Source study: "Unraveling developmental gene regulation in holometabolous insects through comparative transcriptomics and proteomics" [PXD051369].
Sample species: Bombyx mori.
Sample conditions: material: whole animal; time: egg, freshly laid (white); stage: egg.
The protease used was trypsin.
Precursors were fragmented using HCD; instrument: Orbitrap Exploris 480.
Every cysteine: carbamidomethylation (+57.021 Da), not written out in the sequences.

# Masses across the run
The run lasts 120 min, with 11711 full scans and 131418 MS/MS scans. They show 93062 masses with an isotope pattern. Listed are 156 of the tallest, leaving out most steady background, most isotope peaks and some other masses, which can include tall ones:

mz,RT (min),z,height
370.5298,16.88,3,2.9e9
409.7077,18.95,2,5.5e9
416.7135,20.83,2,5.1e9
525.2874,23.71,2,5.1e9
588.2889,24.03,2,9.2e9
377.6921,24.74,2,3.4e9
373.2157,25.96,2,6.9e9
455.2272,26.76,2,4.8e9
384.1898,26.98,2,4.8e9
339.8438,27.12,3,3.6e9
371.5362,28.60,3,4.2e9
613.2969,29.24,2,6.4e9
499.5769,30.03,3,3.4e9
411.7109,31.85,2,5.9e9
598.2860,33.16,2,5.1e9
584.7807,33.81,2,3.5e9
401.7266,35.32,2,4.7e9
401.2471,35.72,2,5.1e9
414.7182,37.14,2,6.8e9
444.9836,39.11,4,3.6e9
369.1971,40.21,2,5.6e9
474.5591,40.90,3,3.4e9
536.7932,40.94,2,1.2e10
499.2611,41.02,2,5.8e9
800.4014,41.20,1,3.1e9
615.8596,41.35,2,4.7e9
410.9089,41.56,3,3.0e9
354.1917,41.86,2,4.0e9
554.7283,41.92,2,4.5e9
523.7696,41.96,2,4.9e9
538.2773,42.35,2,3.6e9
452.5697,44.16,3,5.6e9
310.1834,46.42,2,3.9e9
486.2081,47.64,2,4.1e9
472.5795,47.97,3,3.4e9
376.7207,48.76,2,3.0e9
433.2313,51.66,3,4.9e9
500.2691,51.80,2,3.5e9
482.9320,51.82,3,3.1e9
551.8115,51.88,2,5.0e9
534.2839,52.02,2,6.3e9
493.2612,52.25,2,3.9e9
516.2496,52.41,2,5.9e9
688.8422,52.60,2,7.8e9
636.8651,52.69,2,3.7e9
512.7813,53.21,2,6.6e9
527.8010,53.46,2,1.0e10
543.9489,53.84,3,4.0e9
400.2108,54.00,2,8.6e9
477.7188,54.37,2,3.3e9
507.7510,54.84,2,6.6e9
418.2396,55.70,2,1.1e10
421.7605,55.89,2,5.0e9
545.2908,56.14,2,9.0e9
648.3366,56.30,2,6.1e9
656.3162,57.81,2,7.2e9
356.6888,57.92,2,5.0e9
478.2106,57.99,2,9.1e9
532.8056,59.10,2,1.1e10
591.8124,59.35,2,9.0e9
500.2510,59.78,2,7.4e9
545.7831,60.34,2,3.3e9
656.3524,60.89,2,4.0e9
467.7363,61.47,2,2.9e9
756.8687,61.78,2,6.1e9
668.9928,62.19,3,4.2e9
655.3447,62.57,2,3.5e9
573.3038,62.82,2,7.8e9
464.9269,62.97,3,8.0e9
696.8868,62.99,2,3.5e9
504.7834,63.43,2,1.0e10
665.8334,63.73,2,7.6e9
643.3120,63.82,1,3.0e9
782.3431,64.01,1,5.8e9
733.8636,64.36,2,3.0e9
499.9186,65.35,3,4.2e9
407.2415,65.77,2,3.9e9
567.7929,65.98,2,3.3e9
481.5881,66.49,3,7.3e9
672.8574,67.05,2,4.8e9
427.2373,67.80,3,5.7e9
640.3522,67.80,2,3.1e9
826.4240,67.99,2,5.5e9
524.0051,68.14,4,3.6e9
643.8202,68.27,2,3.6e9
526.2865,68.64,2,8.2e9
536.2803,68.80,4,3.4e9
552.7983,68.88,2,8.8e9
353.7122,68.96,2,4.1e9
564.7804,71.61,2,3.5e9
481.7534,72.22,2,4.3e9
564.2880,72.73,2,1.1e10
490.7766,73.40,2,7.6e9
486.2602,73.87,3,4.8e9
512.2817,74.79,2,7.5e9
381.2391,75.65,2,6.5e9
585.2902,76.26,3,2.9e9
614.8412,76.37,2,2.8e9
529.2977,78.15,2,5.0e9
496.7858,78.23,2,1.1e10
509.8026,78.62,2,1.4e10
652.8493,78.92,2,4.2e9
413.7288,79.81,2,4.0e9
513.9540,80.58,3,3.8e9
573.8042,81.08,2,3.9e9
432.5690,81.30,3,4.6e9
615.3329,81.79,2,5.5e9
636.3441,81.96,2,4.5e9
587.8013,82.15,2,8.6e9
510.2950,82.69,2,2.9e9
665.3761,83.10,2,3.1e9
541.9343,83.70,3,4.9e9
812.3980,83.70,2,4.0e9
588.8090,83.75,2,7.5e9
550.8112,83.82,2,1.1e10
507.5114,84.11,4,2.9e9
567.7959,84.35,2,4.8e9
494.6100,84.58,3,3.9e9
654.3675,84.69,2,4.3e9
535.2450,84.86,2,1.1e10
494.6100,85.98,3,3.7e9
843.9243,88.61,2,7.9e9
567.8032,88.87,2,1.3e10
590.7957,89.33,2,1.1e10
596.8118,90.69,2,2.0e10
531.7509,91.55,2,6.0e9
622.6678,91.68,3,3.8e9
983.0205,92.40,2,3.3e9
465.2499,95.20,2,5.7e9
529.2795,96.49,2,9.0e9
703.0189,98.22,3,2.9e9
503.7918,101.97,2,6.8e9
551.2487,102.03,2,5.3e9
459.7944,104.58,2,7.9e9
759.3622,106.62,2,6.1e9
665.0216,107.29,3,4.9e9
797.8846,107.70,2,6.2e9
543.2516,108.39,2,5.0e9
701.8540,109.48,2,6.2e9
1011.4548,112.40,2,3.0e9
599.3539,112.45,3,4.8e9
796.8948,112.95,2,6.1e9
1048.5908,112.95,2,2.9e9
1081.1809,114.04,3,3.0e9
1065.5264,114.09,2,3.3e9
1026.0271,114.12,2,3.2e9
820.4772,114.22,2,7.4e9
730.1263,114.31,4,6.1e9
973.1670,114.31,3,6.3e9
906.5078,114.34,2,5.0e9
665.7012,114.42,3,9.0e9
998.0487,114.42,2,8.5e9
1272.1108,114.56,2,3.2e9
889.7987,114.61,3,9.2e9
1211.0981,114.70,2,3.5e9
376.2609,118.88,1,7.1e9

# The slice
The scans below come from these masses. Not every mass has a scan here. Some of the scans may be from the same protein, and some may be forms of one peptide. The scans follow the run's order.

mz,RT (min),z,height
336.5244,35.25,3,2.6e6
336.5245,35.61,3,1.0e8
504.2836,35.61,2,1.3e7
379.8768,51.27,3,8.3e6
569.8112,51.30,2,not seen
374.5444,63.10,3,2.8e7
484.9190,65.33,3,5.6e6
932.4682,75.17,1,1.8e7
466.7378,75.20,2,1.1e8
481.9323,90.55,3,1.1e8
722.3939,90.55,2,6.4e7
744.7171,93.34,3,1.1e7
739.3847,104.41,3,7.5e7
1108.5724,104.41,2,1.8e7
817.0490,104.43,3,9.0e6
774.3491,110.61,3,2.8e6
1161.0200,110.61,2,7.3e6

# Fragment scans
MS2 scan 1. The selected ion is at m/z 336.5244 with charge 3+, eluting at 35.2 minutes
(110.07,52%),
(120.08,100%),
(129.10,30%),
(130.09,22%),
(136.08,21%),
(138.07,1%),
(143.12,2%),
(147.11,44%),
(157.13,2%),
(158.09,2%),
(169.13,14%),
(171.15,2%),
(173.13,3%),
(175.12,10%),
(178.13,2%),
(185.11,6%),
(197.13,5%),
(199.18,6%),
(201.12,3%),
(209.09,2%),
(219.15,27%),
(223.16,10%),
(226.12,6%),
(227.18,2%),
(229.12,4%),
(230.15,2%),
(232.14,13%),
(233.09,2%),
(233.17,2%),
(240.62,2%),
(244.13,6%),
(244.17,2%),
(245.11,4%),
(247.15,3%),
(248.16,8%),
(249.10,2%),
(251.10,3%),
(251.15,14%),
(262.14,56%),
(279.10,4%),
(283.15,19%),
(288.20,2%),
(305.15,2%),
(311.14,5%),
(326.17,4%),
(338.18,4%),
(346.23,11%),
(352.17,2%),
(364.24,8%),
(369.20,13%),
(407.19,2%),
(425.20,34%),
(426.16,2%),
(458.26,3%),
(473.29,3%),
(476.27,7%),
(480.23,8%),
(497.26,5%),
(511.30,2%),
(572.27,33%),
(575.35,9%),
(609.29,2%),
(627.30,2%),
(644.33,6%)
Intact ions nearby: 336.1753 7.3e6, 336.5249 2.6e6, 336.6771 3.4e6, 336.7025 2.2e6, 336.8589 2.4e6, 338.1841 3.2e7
First choice: HLLFQHGR, probability 99%
From: Enoyl reductase (ER) domain-containing protein (100101183, A0A8R2C9J6)
Fragment ions: 120.08 = imm(F) | 110.07 = imm(H) | 251.15 = b(2) | 232.14 = y(2) | 369.20 = y(3) | 346.23 = b(3)-H2O | 175.12 = y(1) | 223.16 = a(2) | 480.23 = y(4)-NH3 | 364.24 = b(3) | 644.33 = y(5) | 185.11 = y(3)^2 | 497.26 = y(4) | 511.30 = b(4) | 627.30 = y(5)-NH3 | 352.17 = y(3)-NH3 | 240.62 = y(4)-NH3^2 | 158.09 = y(1)-NH3

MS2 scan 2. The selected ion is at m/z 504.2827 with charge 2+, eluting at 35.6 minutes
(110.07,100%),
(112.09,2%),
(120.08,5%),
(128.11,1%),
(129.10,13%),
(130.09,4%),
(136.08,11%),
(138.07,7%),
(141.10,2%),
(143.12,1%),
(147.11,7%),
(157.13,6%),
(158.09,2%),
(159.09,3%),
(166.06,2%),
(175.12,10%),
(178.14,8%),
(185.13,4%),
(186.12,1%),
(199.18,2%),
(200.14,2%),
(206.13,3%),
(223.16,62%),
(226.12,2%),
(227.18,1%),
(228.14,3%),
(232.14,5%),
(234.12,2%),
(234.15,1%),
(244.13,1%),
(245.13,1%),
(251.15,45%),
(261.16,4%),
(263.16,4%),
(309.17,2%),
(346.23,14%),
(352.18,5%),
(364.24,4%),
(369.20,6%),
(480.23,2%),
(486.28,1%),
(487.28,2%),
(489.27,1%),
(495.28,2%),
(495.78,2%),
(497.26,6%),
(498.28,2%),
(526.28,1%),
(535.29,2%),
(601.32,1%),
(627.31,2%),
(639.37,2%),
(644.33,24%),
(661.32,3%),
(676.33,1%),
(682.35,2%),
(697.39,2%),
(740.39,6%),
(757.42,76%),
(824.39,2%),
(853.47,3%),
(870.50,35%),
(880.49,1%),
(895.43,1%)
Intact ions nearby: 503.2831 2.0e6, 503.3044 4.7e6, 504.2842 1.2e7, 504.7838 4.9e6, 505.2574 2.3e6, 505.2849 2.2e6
The same neutral mass as scan 1, in a different charge state and at about the same time. The peaks in common include that scan's b(2), b(3), y(1), y(2), y(3), y(4) and y(5).
First choice: HLLFQHGR, probability 99%
From: Enoyl reductase (ER) domain-containing protein (100101183, A0A8R2C9J6)
Fragment ions: 110.07 = imm(H) | 757.42 = y(6) | 223.16 = a(2) | 251.15 = b(2) | 870.50 = y(7) | 644.33 = y(5) | 346.23 = b(3)-H2O | 175.12 = y(1) | 740.39 = y(6)-NH3 | 497.26 = y(4) | 369.20 = y(3) | 352.18 = y(3)-NH3 | 232.14 = y(2) | 120.08 = imm(F) | 364.24 = b(3) | 853.47 = y(7)-NH3 | 627.31 = y(5)-NH3 | 199.18 = int. LL-CO | 112.09 = imm(R-NH3) | 495.28 = precursor-H2O^2 | 480.23 = y(4)-NH3 | 639.37 = b(5) | 158.09 = y(1)-NH3 | 227.18 = int. LL | 526.28 = int. LFQH

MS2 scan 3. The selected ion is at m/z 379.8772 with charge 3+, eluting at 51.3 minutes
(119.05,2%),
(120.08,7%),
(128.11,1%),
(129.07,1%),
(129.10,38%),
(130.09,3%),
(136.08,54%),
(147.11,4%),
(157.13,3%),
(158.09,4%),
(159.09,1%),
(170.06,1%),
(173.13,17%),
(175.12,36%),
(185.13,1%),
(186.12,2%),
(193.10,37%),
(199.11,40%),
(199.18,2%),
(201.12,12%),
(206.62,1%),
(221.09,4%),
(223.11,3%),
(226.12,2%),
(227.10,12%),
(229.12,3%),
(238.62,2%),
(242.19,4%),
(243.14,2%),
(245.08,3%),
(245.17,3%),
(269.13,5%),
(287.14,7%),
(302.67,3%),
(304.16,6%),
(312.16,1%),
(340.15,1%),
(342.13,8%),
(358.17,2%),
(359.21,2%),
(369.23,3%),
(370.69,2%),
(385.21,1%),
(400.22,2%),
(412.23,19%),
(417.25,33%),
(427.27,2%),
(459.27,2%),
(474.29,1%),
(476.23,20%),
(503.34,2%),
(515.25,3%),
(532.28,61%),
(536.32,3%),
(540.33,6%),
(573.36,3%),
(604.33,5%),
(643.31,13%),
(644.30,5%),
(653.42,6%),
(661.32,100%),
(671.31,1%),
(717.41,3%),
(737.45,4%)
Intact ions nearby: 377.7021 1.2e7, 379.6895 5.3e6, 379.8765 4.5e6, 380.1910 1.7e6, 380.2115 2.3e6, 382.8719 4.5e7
First choice: GYSLLKPM[+15.9949]GR, probability 99%
From: Enoyl reductase (ER) domain-containing protein (100101183, A0A8R2C9J6)
Fragment ions: 136.08 = imm(Y) | 193.10 = a(2) | 175.12 = y(1) | 476.23 = y(4) | 412.23 = y(4)-CH4SO | 653.42 = y(6)-CH4SO | 540.33 = y(5)-CH4SO | 604.33 = y(5) | 158.09 = y(1)-NH3 | 221.09 = b(2) | 717.41 = y(6) | 302.67 = y(5)^2 | 427.27 = y(8)-CH4SO^2 | 459.27 = y(8)^2 | 238.62 = y(4)^2 | 359.21 = y(6)^2 | 206.62 = y(4)-CH4SO^2

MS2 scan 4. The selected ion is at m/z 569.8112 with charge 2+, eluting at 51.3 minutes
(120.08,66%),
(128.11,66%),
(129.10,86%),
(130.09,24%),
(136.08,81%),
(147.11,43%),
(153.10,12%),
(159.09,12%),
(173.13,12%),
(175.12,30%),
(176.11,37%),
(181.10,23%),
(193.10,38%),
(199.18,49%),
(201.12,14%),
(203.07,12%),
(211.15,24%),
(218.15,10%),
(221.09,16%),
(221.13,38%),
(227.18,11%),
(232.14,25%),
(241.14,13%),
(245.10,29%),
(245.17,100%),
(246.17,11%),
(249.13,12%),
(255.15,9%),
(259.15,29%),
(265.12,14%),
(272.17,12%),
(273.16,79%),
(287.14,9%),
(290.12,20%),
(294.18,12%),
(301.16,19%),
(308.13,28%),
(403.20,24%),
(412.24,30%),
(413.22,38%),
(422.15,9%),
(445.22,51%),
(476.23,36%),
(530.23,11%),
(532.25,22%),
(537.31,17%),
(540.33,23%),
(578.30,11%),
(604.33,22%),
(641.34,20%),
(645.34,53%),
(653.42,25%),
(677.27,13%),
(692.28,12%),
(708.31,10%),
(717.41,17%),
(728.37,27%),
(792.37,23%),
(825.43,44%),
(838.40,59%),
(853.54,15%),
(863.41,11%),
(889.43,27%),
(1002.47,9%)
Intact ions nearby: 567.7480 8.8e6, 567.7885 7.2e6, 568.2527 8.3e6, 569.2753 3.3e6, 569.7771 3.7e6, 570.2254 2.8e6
First choice: GYSLLKPM[+15.9949]GR at M+1, probability 90% / GYSLLKP[+15.9949]MGR at M+1, probability 10%
These differ only in where the modification sits.
From: Enoyl reductase (ER) domain-containing protein (100101183, A0A8R2C9J6)
Fragment ions under the best match: 136.08 = imm(Y) | 193.10 = a(2) | 476.23 = y(4) | 412.24 = y(4)-CH4SO | 175.12 = y(1) | 308.13 = b(3) | 232.14 = y(2) | 653.42 = y(6)-CH4SO | 403.20 = b(4)-H2O | 540.33 = y(5)-CH4SO | 604.33 = y(5) | 290.12 = b(3)-H2O | 717.41 = y(6) | 537.31 = precursor-CH4SO^2 | 221.09 = b(2) | 853.54 = y(8)-CH4SO

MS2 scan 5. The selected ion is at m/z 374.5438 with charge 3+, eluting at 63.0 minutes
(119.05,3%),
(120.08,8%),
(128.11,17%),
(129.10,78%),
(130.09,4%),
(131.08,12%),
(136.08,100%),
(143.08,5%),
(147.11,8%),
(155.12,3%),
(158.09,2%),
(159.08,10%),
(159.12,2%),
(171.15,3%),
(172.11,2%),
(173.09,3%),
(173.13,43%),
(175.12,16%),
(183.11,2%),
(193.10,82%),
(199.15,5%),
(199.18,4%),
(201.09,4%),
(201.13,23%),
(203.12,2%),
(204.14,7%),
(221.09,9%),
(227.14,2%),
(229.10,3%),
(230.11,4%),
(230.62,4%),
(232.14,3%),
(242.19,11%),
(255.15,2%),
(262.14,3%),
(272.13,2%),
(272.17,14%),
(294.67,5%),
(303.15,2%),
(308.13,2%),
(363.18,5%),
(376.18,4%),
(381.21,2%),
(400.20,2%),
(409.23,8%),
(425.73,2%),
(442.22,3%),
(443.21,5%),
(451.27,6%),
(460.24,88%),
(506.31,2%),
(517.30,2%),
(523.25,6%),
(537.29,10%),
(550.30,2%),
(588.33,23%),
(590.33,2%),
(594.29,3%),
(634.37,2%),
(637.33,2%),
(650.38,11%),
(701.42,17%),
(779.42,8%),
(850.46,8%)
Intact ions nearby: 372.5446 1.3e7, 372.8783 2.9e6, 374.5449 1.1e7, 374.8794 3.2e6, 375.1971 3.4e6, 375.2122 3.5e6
Relative to scan 3, the neutral mass is about 16.00 Da lighter. The peaks in common include scan 3's b(2) and y(1). Moved by the same mass, divided by the ion's charge: that scan's y(4) to 460.24, y(4)^2 to 230.62, y(5) to 588.33, y(5)^2 to 294.67, y(6) to 701.42.
First choice: GYSLLKPMGR, probability 99%
From: Enoyl reductase (ER) domain-containing protein (100101183, A0A8R2C9J6)
Fragment ions: 136.08 = imm(Y) | 460.24 = y(4) | 193.10 = a(2) | 173.13 = int. SL-CO | 588.33 = y(5) | 201.13 = int. SL | 701.42 = y(6) | 175.12 = y(1) | 272.17 = y(7)^3 | 242.19 = int. LK | 221.09 = b(2) | 451.27 = y(8)^2 | 363.18 = y(3) | 443.21 = y(4)-NH3 | 294.67 = y(5)^2 | 230.62 = y(4)^2 | 232.14 = y(2) | 229.10 = int. PM | 442.22 = y(4)-H2O | 308.13 = b(3) | 158.09 = y(1)-NH3 | 183.11 = int. SL-H2O

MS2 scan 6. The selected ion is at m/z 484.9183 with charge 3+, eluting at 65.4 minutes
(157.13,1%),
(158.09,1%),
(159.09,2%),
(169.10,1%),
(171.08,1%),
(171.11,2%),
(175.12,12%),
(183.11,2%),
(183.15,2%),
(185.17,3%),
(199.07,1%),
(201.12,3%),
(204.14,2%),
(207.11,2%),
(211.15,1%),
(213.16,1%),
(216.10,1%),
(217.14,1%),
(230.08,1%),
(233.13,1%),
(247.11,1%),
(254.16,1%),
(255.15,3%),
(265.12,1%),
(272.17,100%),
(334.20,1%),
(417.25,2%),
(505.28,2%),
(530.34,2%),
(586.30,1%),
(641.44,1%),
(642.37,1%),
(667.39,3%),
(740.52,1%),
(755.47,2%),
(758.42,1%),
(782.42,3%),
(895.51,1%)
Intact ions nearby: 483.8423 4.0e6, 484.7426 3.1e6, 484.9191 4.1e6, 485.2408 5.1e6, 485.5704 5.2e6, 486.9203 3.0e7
First choice: TNNNNIDHLLER, probability 90%
From: Enoyl reductase (ER) domain-containing protein (100101183, A0A8R2C9J6)
Fragment ions: 175.12 = y(1) | 782.42 = y(6) | 667.39 = y(5) | 505.28 = y(8)^2 | 530.34 = y(4) | 417.25 = y(3) | 216.10 = b(2) | 895.51 = y(7) | 334.20 = y(5)^2 | 158.09 = y(1)-NH3 | 199.07 = b(2)-NH3

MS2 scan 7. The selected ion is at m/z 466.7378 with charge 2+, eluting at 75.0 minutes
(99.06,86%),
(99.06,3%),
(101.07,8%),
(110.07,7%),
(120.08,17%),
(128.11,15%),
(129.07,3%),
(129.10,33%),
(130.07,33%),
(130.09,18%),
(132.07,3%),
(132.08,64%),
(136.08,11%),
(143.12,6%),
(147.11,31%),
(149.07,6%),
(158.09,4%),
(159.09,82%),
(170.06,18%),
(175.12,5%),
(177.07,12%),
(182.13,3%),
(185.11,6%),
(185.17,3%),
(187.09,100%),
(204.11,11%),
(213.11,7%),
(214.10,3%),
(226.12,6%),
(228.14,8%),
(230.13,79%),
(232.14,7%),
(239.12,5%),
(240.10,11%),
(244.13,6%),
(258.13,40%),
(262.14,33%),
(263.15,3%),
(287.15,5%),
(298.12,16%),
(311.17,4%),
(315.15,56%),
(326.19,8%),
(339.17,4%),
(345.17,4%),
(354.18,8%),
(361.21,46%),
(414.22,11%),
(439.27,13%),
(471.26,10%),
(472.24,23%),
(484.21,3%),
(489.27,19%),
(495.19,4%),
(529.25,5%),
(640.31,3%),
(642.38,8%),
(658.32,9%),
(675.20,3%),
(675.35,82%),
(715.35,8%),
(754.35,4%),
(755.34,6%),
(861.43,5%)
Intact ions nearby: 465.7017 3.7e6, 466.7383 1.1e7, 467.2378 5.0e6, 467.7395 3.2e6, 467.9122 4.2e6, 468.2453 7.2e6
First choice: AWWQVDK, probability 99%
From: Enoyl reductase (ER) domain-containing protein (100101183, A0A8R2C9J6)
Fragment ions: 159.09 = imm(W) | 675.35 = y(5) | 230.13 = a(2) | 315.15 = int. WQ | 361.21 = y(3) | 258.13 = b(2) | 129.10 = y(1)-H2O | 262.14 = y(2) | 147.11 = y(1) | 472.24 = y(4)-NH3 | 489.27 = y(4) | 130.09 = y(1)-NH3 | 414.22 = int. WQV | 471.26 = y(4)-H2O | 658.32 = y(5)-NH3 | 101.07 = imm(Q) | 228.14 = int. QV | 244.13 = y(2)-H2O | 529.25 = int. WQVD | 861.43 = y(6) | 287.15 = int. WQ-CO

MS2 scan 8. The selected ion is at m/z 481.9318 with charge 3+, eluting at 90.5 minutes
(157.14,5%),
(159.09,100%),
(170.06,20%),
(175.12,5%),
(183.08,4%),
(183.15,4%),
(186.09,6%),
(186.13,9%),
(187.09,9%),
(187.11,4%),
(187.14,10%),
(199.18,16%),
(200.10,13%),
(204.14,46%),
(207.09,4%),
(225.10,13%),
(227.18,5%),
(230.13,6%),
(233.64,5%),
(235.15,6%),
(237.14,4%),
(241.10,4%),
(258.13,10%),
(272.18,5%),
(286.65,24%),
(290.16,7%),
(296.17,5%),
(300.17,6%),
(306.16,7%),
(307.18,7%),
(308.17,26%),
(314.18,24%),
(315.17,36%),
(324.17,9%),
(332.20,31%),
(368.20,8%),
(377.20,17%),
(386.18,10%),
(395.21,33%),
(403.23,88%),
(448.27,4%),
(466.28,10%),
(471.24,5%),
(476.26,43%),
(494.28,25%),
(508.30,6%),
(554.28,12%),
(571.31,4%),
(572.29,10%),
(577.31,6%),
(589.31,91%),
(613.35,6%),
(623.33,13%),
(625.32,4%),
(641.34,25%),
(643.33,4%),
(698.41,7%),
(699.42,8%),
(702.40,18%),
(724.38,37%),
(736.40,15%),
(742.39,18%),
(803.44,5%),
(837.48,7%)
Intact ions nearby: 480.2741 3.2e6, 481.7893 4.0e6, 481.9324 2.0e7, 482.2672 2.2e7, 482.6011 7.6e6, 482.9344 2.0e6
First choice: AVHSVFTLWAQGK, probability 99%
From: Enoyl reductase (ER) domain-containing protein (100101183, A0A8R2C9J6)
Fragment ions: 159.09 = imm(W) | 589.31 = y(5) | 403.23 = y(4) | 204.14 = y(2) | 476.26 = b(5)-H2O | 724.38 = b(7)-H2O | 315.17 = y(3)-NH3 | 395.21 = b(4) | 332.20 = y(3) | 308.17 = b(3) | 641.34 = b(6) | 494.28 = b(5) | 314.18 = y(3)-H2O | 286.65 = y(5)-NH3^2 | 702.40 = y(6) | 742.39 = b(7) | 377.20 = b(4)-H2O | 225.10 = int. HS | 200.10 = int. AQ | 572.29 = y(5)-NH3 | 258.13 = int. WA | 466.28 = a(5) | 386.18 = int. WAQ | 324.17 = int. VHS | 186.13 = y(2)-H2O | 290.16 = b(3)-H2O | 306.16 = int. VHS-H2O | 186.09 = int. QG | 613.35 = a(6) | 230.13 = int. WA-CO | 300.17 = int. LW | 272.18 = int. LW-CO | 471.24 = int. HSVF | 803.44 = y(7) | 187.11 = y(2)-NH3 | 207.09 = int. HS-H2O | 237.14 = int. VH

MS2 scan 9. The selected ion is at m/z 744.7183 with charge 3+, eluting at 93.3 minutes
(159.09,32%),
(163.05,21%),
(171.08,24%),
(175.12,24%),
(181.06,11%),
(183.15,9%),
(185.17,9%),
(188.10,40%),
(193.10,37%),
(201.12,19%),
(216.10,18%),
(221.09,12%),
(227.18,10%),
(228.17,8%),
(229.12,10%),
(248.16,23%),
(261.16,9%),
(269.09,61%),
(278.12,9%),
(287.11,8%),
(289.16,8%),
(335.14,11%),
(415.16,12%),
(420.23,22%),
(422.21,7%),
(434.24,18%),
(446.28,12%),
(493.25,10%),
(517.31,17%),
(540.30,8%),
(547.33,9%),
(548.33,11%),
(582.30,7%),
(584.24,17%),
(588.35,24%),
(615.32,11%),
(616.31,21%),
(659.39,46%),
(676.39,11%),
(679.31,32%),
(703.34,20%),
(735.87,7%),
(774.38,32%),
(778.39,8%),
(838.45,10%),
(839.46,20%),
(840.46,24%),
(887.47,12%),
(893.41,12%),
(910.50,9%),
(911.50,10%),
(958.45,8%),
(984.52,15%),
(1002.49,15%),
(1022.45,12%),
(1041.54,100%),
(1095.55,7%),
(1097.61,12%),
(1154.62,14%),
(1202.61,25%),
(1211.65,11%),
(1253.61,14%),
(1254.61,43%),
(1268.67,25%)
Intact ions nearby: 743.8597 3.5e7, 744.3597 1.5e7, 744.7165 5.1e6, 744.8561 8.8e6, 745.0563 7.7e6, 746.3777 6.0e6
First choice: VKPIVDSTWALEDVGEAM[+15.9949]QK, probability 90%
From: Enoyl reductase (ER) domain-containing protein (100101183, A0A8R2C9J6)
Fragment ions: 159.09 = imm(W) | 679.31 = y(6) | 893.41 = y(8) | 1097.61 = b(10) | 1022.45 = y(9) | 615.32 = y(6)-CH4SO | 493.25 = y(4) | 778.39 = y(7) | 958.45 = y(9)-CH4SO | 228.17 = b(2) | 422.21 = y(3)

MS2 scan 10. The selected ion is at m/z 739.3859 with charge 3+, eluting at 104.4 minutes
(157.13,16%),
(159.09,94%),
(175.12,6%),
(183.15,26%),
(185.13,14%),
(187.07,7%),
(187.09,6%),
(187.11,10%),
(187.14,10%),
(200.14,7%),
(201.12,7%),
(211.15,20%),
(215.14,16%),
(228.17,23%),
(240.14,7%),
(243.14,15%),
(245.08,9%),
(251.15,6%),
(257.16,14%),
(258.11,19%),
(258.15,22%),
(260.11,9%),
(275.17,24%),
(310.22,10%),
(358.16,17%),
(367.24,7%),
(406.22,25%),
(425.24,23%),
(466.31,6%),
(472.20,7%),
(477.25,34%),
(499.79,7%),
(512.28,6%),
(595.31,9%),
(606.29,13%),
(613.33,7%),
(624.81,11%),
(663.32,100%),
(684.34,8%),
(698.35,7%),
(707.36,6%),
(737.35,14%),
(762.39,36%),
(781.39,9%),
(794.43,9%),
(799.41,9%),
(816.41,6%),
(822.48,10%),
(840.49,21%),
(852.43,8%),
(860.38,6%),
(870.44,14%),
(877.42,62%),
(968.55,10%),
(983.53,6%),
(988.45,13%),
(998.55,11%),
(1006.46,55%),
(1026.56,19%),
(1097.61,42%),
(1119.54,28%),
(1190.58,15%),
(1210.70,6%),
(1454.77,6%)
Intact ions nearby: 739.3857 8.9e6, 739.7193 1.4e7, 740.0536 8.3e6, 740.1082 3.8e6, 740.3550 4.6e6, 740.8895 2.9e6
Compared with scan 9, this peptide measures about 16.00 Da lighter. Recurring here: scan 9's b(2) and b(10). Shifted by that mass: scan 9's y(3) to 406.22, y(4) to 477.25, y(6) to 663.32, y(7) to 762.39, y(8) to 877.42.
First choice: VKPIVDSTWALEDVGEAMQK, probability 99%
From: Enoyl reductase (ER) domain-containing protein (100101183, A0A8R2C9J6)
Fragment ions: 663.32 = y(6) | 159.09 = imm(W) | 877.42 = y(8) | 1006.46 = y(9) | 1097.61 = b(10) | 762.39 = y(7) | 477.25 = y(4) | 1119.54 = y(10) | 406.22 = y(3) | 275.17 = y(2) | 228.17 = b(2) | 425.24 = int. PIVD | 258.15 = y(2)-NH3 | 840.49 = b(8) | 211.15 = b(2)-NH3 | 1026.56 = b(9) | 258.11 = int. GEA | 358.16 = int. LED | 215.14 = int. LE-CO | 157.13 = int. AL-CO | 243.14 = int. LE | 1190.58 = y(11) | 257.16 = y(2)-H2O | 185.13 = int. AL | 606.29 = y(5) | 988.45 = y(9)-H2O | 310.22 = int. PIV | 822.48 = b(8)-H2O | 260.11 = int. MQ | 245.08 = int. ED | 613.33 = int. PIVDST | 187.07 = int. GE | 1210.70 = b(11) | 1454.77 = b(13)

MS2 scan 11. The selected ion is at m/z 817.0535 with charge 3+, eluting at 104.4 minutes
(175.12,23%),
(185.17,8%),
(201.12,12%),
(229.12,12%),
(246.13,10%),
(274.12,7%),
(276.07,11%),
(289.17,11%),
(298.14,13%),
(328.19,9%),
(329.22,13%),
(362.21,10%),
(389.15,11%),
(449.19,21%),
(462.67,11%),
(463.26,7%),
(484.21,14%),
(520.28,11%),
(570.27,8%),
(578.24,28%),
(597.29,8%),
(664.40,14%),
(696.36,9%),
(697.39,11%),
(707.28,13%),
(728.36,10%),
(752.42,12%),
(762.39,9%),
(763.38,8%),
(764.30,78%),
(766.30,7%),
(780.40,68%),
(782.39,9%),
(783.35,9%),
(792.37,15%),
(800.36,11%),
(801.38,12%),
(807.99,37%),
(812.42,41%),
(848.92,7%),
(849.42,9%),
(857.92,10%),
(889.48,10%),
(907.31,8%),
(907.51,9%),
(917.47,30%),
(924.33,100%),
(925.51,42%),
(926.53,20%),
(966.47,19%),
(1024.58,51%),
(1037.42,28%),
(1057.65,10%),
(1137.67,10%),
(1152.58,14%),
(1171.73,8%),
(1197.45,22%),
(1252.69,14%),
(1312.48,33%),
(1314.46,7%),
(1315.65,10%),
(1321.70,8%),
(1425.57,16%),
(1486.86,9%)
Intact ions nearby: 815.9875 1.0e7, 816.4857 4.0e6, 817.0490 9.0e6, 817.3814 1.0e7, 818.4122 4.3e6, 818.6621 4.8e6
First choice: KVTPDGVDIVLDCLCGEECNR, probability 90%
From: Enoyl reductase (ER) domain-containing protein (100101183, A0A8R2C9J6)
Fragment ions: 924.33 = y(7) | 764.30 = y(6) | 1024.58 = b(10) | 925.51 = b(9) | 812.42 = b(8) | 1312.48 = y(10) | 1037.42 = y(8) | 578.24 = y(4) | 175.12 = y(1) | 1197.45 = y(9) | 449.19 = y(3) | 1425.57 = y(11) | 1252.69 = b(12) | 484.21 = int. PDGVD | 329.22 = b(3) | 707.28 = y(5) | 201.12 = int. VT | 229.12 = int. DI | 462.67 = y(7)^2 | 697.39 = b(7) | 276.07 = int. DC | 389.15 = int. LDC | 289.17 = y(2) | 1137.67 = b(11) | 907.51 = b(9)-H2O | 328.19 = int. VDI | 597.29 = int. PDGVDI | 907.31 = y(7)-NH3 | 463.26 = b(9)^2 | 274.12 = int. CL

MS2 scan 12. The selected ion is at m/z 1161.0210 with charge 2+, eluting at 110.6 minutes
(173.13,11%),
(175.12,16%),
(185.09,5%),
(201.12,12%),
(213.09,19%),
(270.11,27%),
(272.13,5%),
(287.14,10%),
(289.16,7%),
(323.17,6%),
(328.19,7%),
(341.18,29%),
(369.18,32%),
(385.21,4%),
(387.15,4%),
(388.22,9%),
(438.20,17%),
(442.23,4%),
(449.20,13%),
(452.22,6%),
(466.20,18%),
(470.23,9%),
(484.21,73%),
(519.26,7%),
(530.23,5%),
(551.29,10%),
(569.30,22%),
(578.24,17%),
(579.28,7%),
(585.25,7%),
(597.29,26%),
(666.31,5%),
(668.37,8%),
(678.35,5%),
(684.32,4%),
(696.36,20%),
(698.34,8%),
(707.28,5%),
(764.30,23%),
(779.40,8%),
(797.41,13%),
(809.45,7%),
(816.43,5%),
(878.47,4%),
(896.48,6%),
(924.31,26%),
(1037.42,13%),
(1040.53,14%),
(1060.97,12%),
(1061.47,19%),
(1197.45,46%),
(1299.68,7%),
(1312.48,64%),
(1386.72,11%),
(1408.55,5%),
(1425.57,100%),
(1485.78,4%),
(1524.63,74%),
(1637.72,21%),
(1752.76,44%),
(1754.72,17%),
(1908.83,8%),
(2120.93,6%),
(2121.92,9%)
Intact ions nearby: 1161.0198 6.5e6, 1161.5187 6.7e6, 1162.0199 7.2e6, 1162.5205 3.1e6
Against scan 11, the neutral mass is about 128.11 Da lighter. The peaks in common include that scan's y(3), y(4), y(5), y(6), y(8), y(9), y(10) and y(11). Moved by the same mass: that scan's b(8) to 684.32 (b(7) here), b(9) to 797.41 (b(8) here), b(10) to 896.48 (b(9) here).
First choice: VTPDGVDIVLDCLCGEECNR, probability 99%
From: Enoyl reductase (ER) domain-containing protein (100101183, A0A8R2C9J6)
Fragment ions: 1425.57 = y(11) | 1524.63 = y(12) | 484.21 = int. PDGVD | 1312.48 = y(10) | 1197.45 = y(9) | 1752.76 = y(14) | 369.18 = int. PDGV | 270.11 = int. PDG | 597.29 = int. PDGVDI | 764.30 = y(6) | 569.30 = b(6) | 1637.72 = y(13) | 1061.47 = y(18)^2 iso1 | 213.09 = int. PD | 578.24 = y(4) | 175.12 = y(1) | 797.41 = b(8) | 1037.42 = y(8) | 449.20 = y(3) | 1060.97 = y(18)^2 | 201.12 = b(2) | 173.13 = a(2) | 551.29 = b(6)-H2O | 470.23 = b(5) | 2121.92 = y(18) iso1 | 779.40 = b(8)-H2O | 1908.83 = y(16) | 289.16 = y(2) | 328.19 = int. VDI | 896.48 = b(9) | 452.22 = b(5)-H2O | 2120.93 = y(18) | 1408.55 = y(11)-NH3 | 272.13 = int. DGV | 666.31 = b(7)-H2O | 707.28 = y(5) | 185.09 = int. PD-CO | 385.21 = int. GVDI | 442.23 = a(5) | 684.32 = b(7) | 878.47 = b(9)-H2O

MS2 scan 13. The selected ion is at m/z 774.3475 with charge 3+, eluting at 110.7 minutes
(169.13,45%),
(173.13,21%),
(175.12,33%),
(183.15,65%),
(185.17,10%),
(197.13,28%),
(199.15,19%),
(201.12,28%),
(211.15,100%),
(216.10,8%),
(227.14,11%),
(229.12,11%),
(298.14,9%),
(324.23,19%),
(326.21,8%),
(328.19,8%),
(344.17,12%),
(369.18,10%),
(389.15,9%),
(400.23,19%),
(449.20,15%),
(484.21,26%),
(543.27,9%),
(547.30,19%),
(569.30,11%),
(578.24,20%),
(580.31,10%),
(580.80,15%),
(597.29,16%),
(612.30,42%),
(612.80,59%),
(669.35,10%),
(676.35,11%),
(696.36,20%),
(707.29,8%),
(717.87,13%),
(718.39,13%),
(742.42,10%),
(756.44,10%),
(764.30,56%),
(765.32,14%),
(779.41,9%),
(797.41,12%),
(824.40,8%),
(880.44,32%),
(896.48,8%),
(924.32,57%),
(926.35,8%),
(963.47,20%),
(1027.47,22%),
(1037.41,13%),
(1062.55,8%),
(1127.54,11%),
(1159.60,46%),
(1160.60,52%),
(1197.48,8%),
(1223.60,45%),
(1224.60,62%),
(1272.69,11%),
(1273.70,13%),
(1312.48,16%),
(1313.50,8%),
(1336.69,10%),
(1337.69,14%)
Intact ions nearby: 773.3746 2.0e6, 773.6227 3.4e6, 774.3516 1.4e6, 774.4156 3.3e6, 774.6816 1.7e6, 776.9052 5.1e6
The same neutral mass as scan 12, in a different charge state and at about the same time. Shared peaks include that scan's b(9), y(1), y(3), y(4), y(5), y(6), y(8) and y(10).
First choice: VTPDGVDIVLDCLCGEECNR, probability 99%
From: Enoyl reductase (ER) domain-containing protein (100101183, A0A8R2C9J6)
Fragment ions: 924.32 = y(7) | 764.30 = y(6) | 175.12 = y(1) | 201.12 = b(2) | 484.21 = int. PDGVD | 173.13 = a(2) | 578.24 = y(4) | 597.29 = int. PDGVDI | 1312.48 = y(10) | 449.20 = y(3) | 1037.41 = y(8) | 797.41 = b(8) | 569.30 = b(6) | 779.41 = b(8)-H2O | 389.15 = int. LDC | 896.48 = b(9) | 328.19 = int. VDI | 707.29 = y(5)
Likely interfering peptide: LPLPVM[+15.9949]GFEFPQR (2+, m/z 773.91): 211.15 = b(2) | 324.23 = b(3) | 400.23 = y(3) | 547.30 = y(4) | 676.35 = y(5) | 880.44 = y(7) | 1027.47 = y(8) | 1223.60 = y(10) | 1336.69 = y(11)

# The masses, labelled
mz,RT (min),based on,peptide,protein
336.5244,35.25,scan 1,HLLFQHGR,Enoyl reductase (ER) domain-containing protein (A0A8R2C9J6)
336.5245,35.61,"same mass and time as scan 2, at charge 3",HLLFQHGR,Enoyl reductase (ER) domain-containing protein (A0A8R2C9J6)
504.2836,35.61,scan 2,HLLFQHGR,Enoyl reductase (ER) domain-containing protein (A0A8R2C9J6)
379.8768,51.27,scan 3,GYSLLKPM[+15.9949]GR,Enoyl reductase (ER) domain-containing protein (A0A8R2C9J6)
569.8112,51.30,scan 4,GYSLLKPM[+15.9949]GR at M+1 (site uncertain),Enoyl reductase (ER) domain-containing protein (A0A8R2C9J6)
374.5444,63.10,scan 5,GYSLLKPMGR,Enoyl reductase (ER) domain-containing protein (A0A8R2C9J6)
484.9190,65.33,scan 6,TNNNNIDHLLER,Enoyl reductase (ER) domain-containing protein (A0A8R2C9J6)
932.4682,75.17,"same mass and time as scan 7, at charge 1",AWWQVDK,Enoyl reductase (ER) domain-containing protein (A0A8R2C9J6)
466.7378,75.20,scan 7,AWWQVDK,Enoyl reductase (ER) domain-containing protein (A0A8R2C9J6)
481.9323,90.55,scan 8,AVHSVFTLWAQGK,Enoyl reductase (ER) domain-containing protein (A0A8R2C9J6)
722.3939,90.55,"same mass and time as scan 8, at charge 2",AVHSVFTLWAQGK,Enoyl reductase (ER) domain-containing protein (A0A8R2C9J6)
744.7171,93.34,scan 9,VKPIVDSTWALEDVGEAM[+15.9949]QK,Enoyl reductase (ER) domain-containing protein (A0A8R2C9J6)
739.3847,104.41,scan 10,VKPIVDSTWALEDVGEAMQK,Enoyl reductase (ER) domain-containing protein (A0A8R2C9J6)
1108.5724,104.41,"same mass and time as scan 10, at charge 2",VKPIVDSTWALEDVGEAMQK,Enoyl reductase (ER) domain-containing protein (A0A8R2C9J6)
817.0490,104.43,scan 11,KVTPDGVDIVLDCLCGEECNR,Enoyl reductase (ER) domain-containing protein (A0A8R2C9J6)
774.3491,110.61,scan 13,VTPDGVDIVLDCLCGEECNR,Enoyl reductase (ER) domain-containing protein (A0A8R2C9J6)
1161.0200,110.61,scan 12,VTPDGVDIVLDCLCGEECNR,Enoyl reductase (ER) domain-containing protein (A0A8R2C9J6)

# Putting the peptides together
- Scans 1, 2, 3, 4, 5, 6, 7, 8, 9, 10, 11, 12 and 13: 8 peptides of Enoyl reductase (ER) domain-containing protein (100101183, A0A8R2C9J6). These scans cover residues 229-240, 250-280, 303-309, 329-336 and 343-375 of its 460 residues.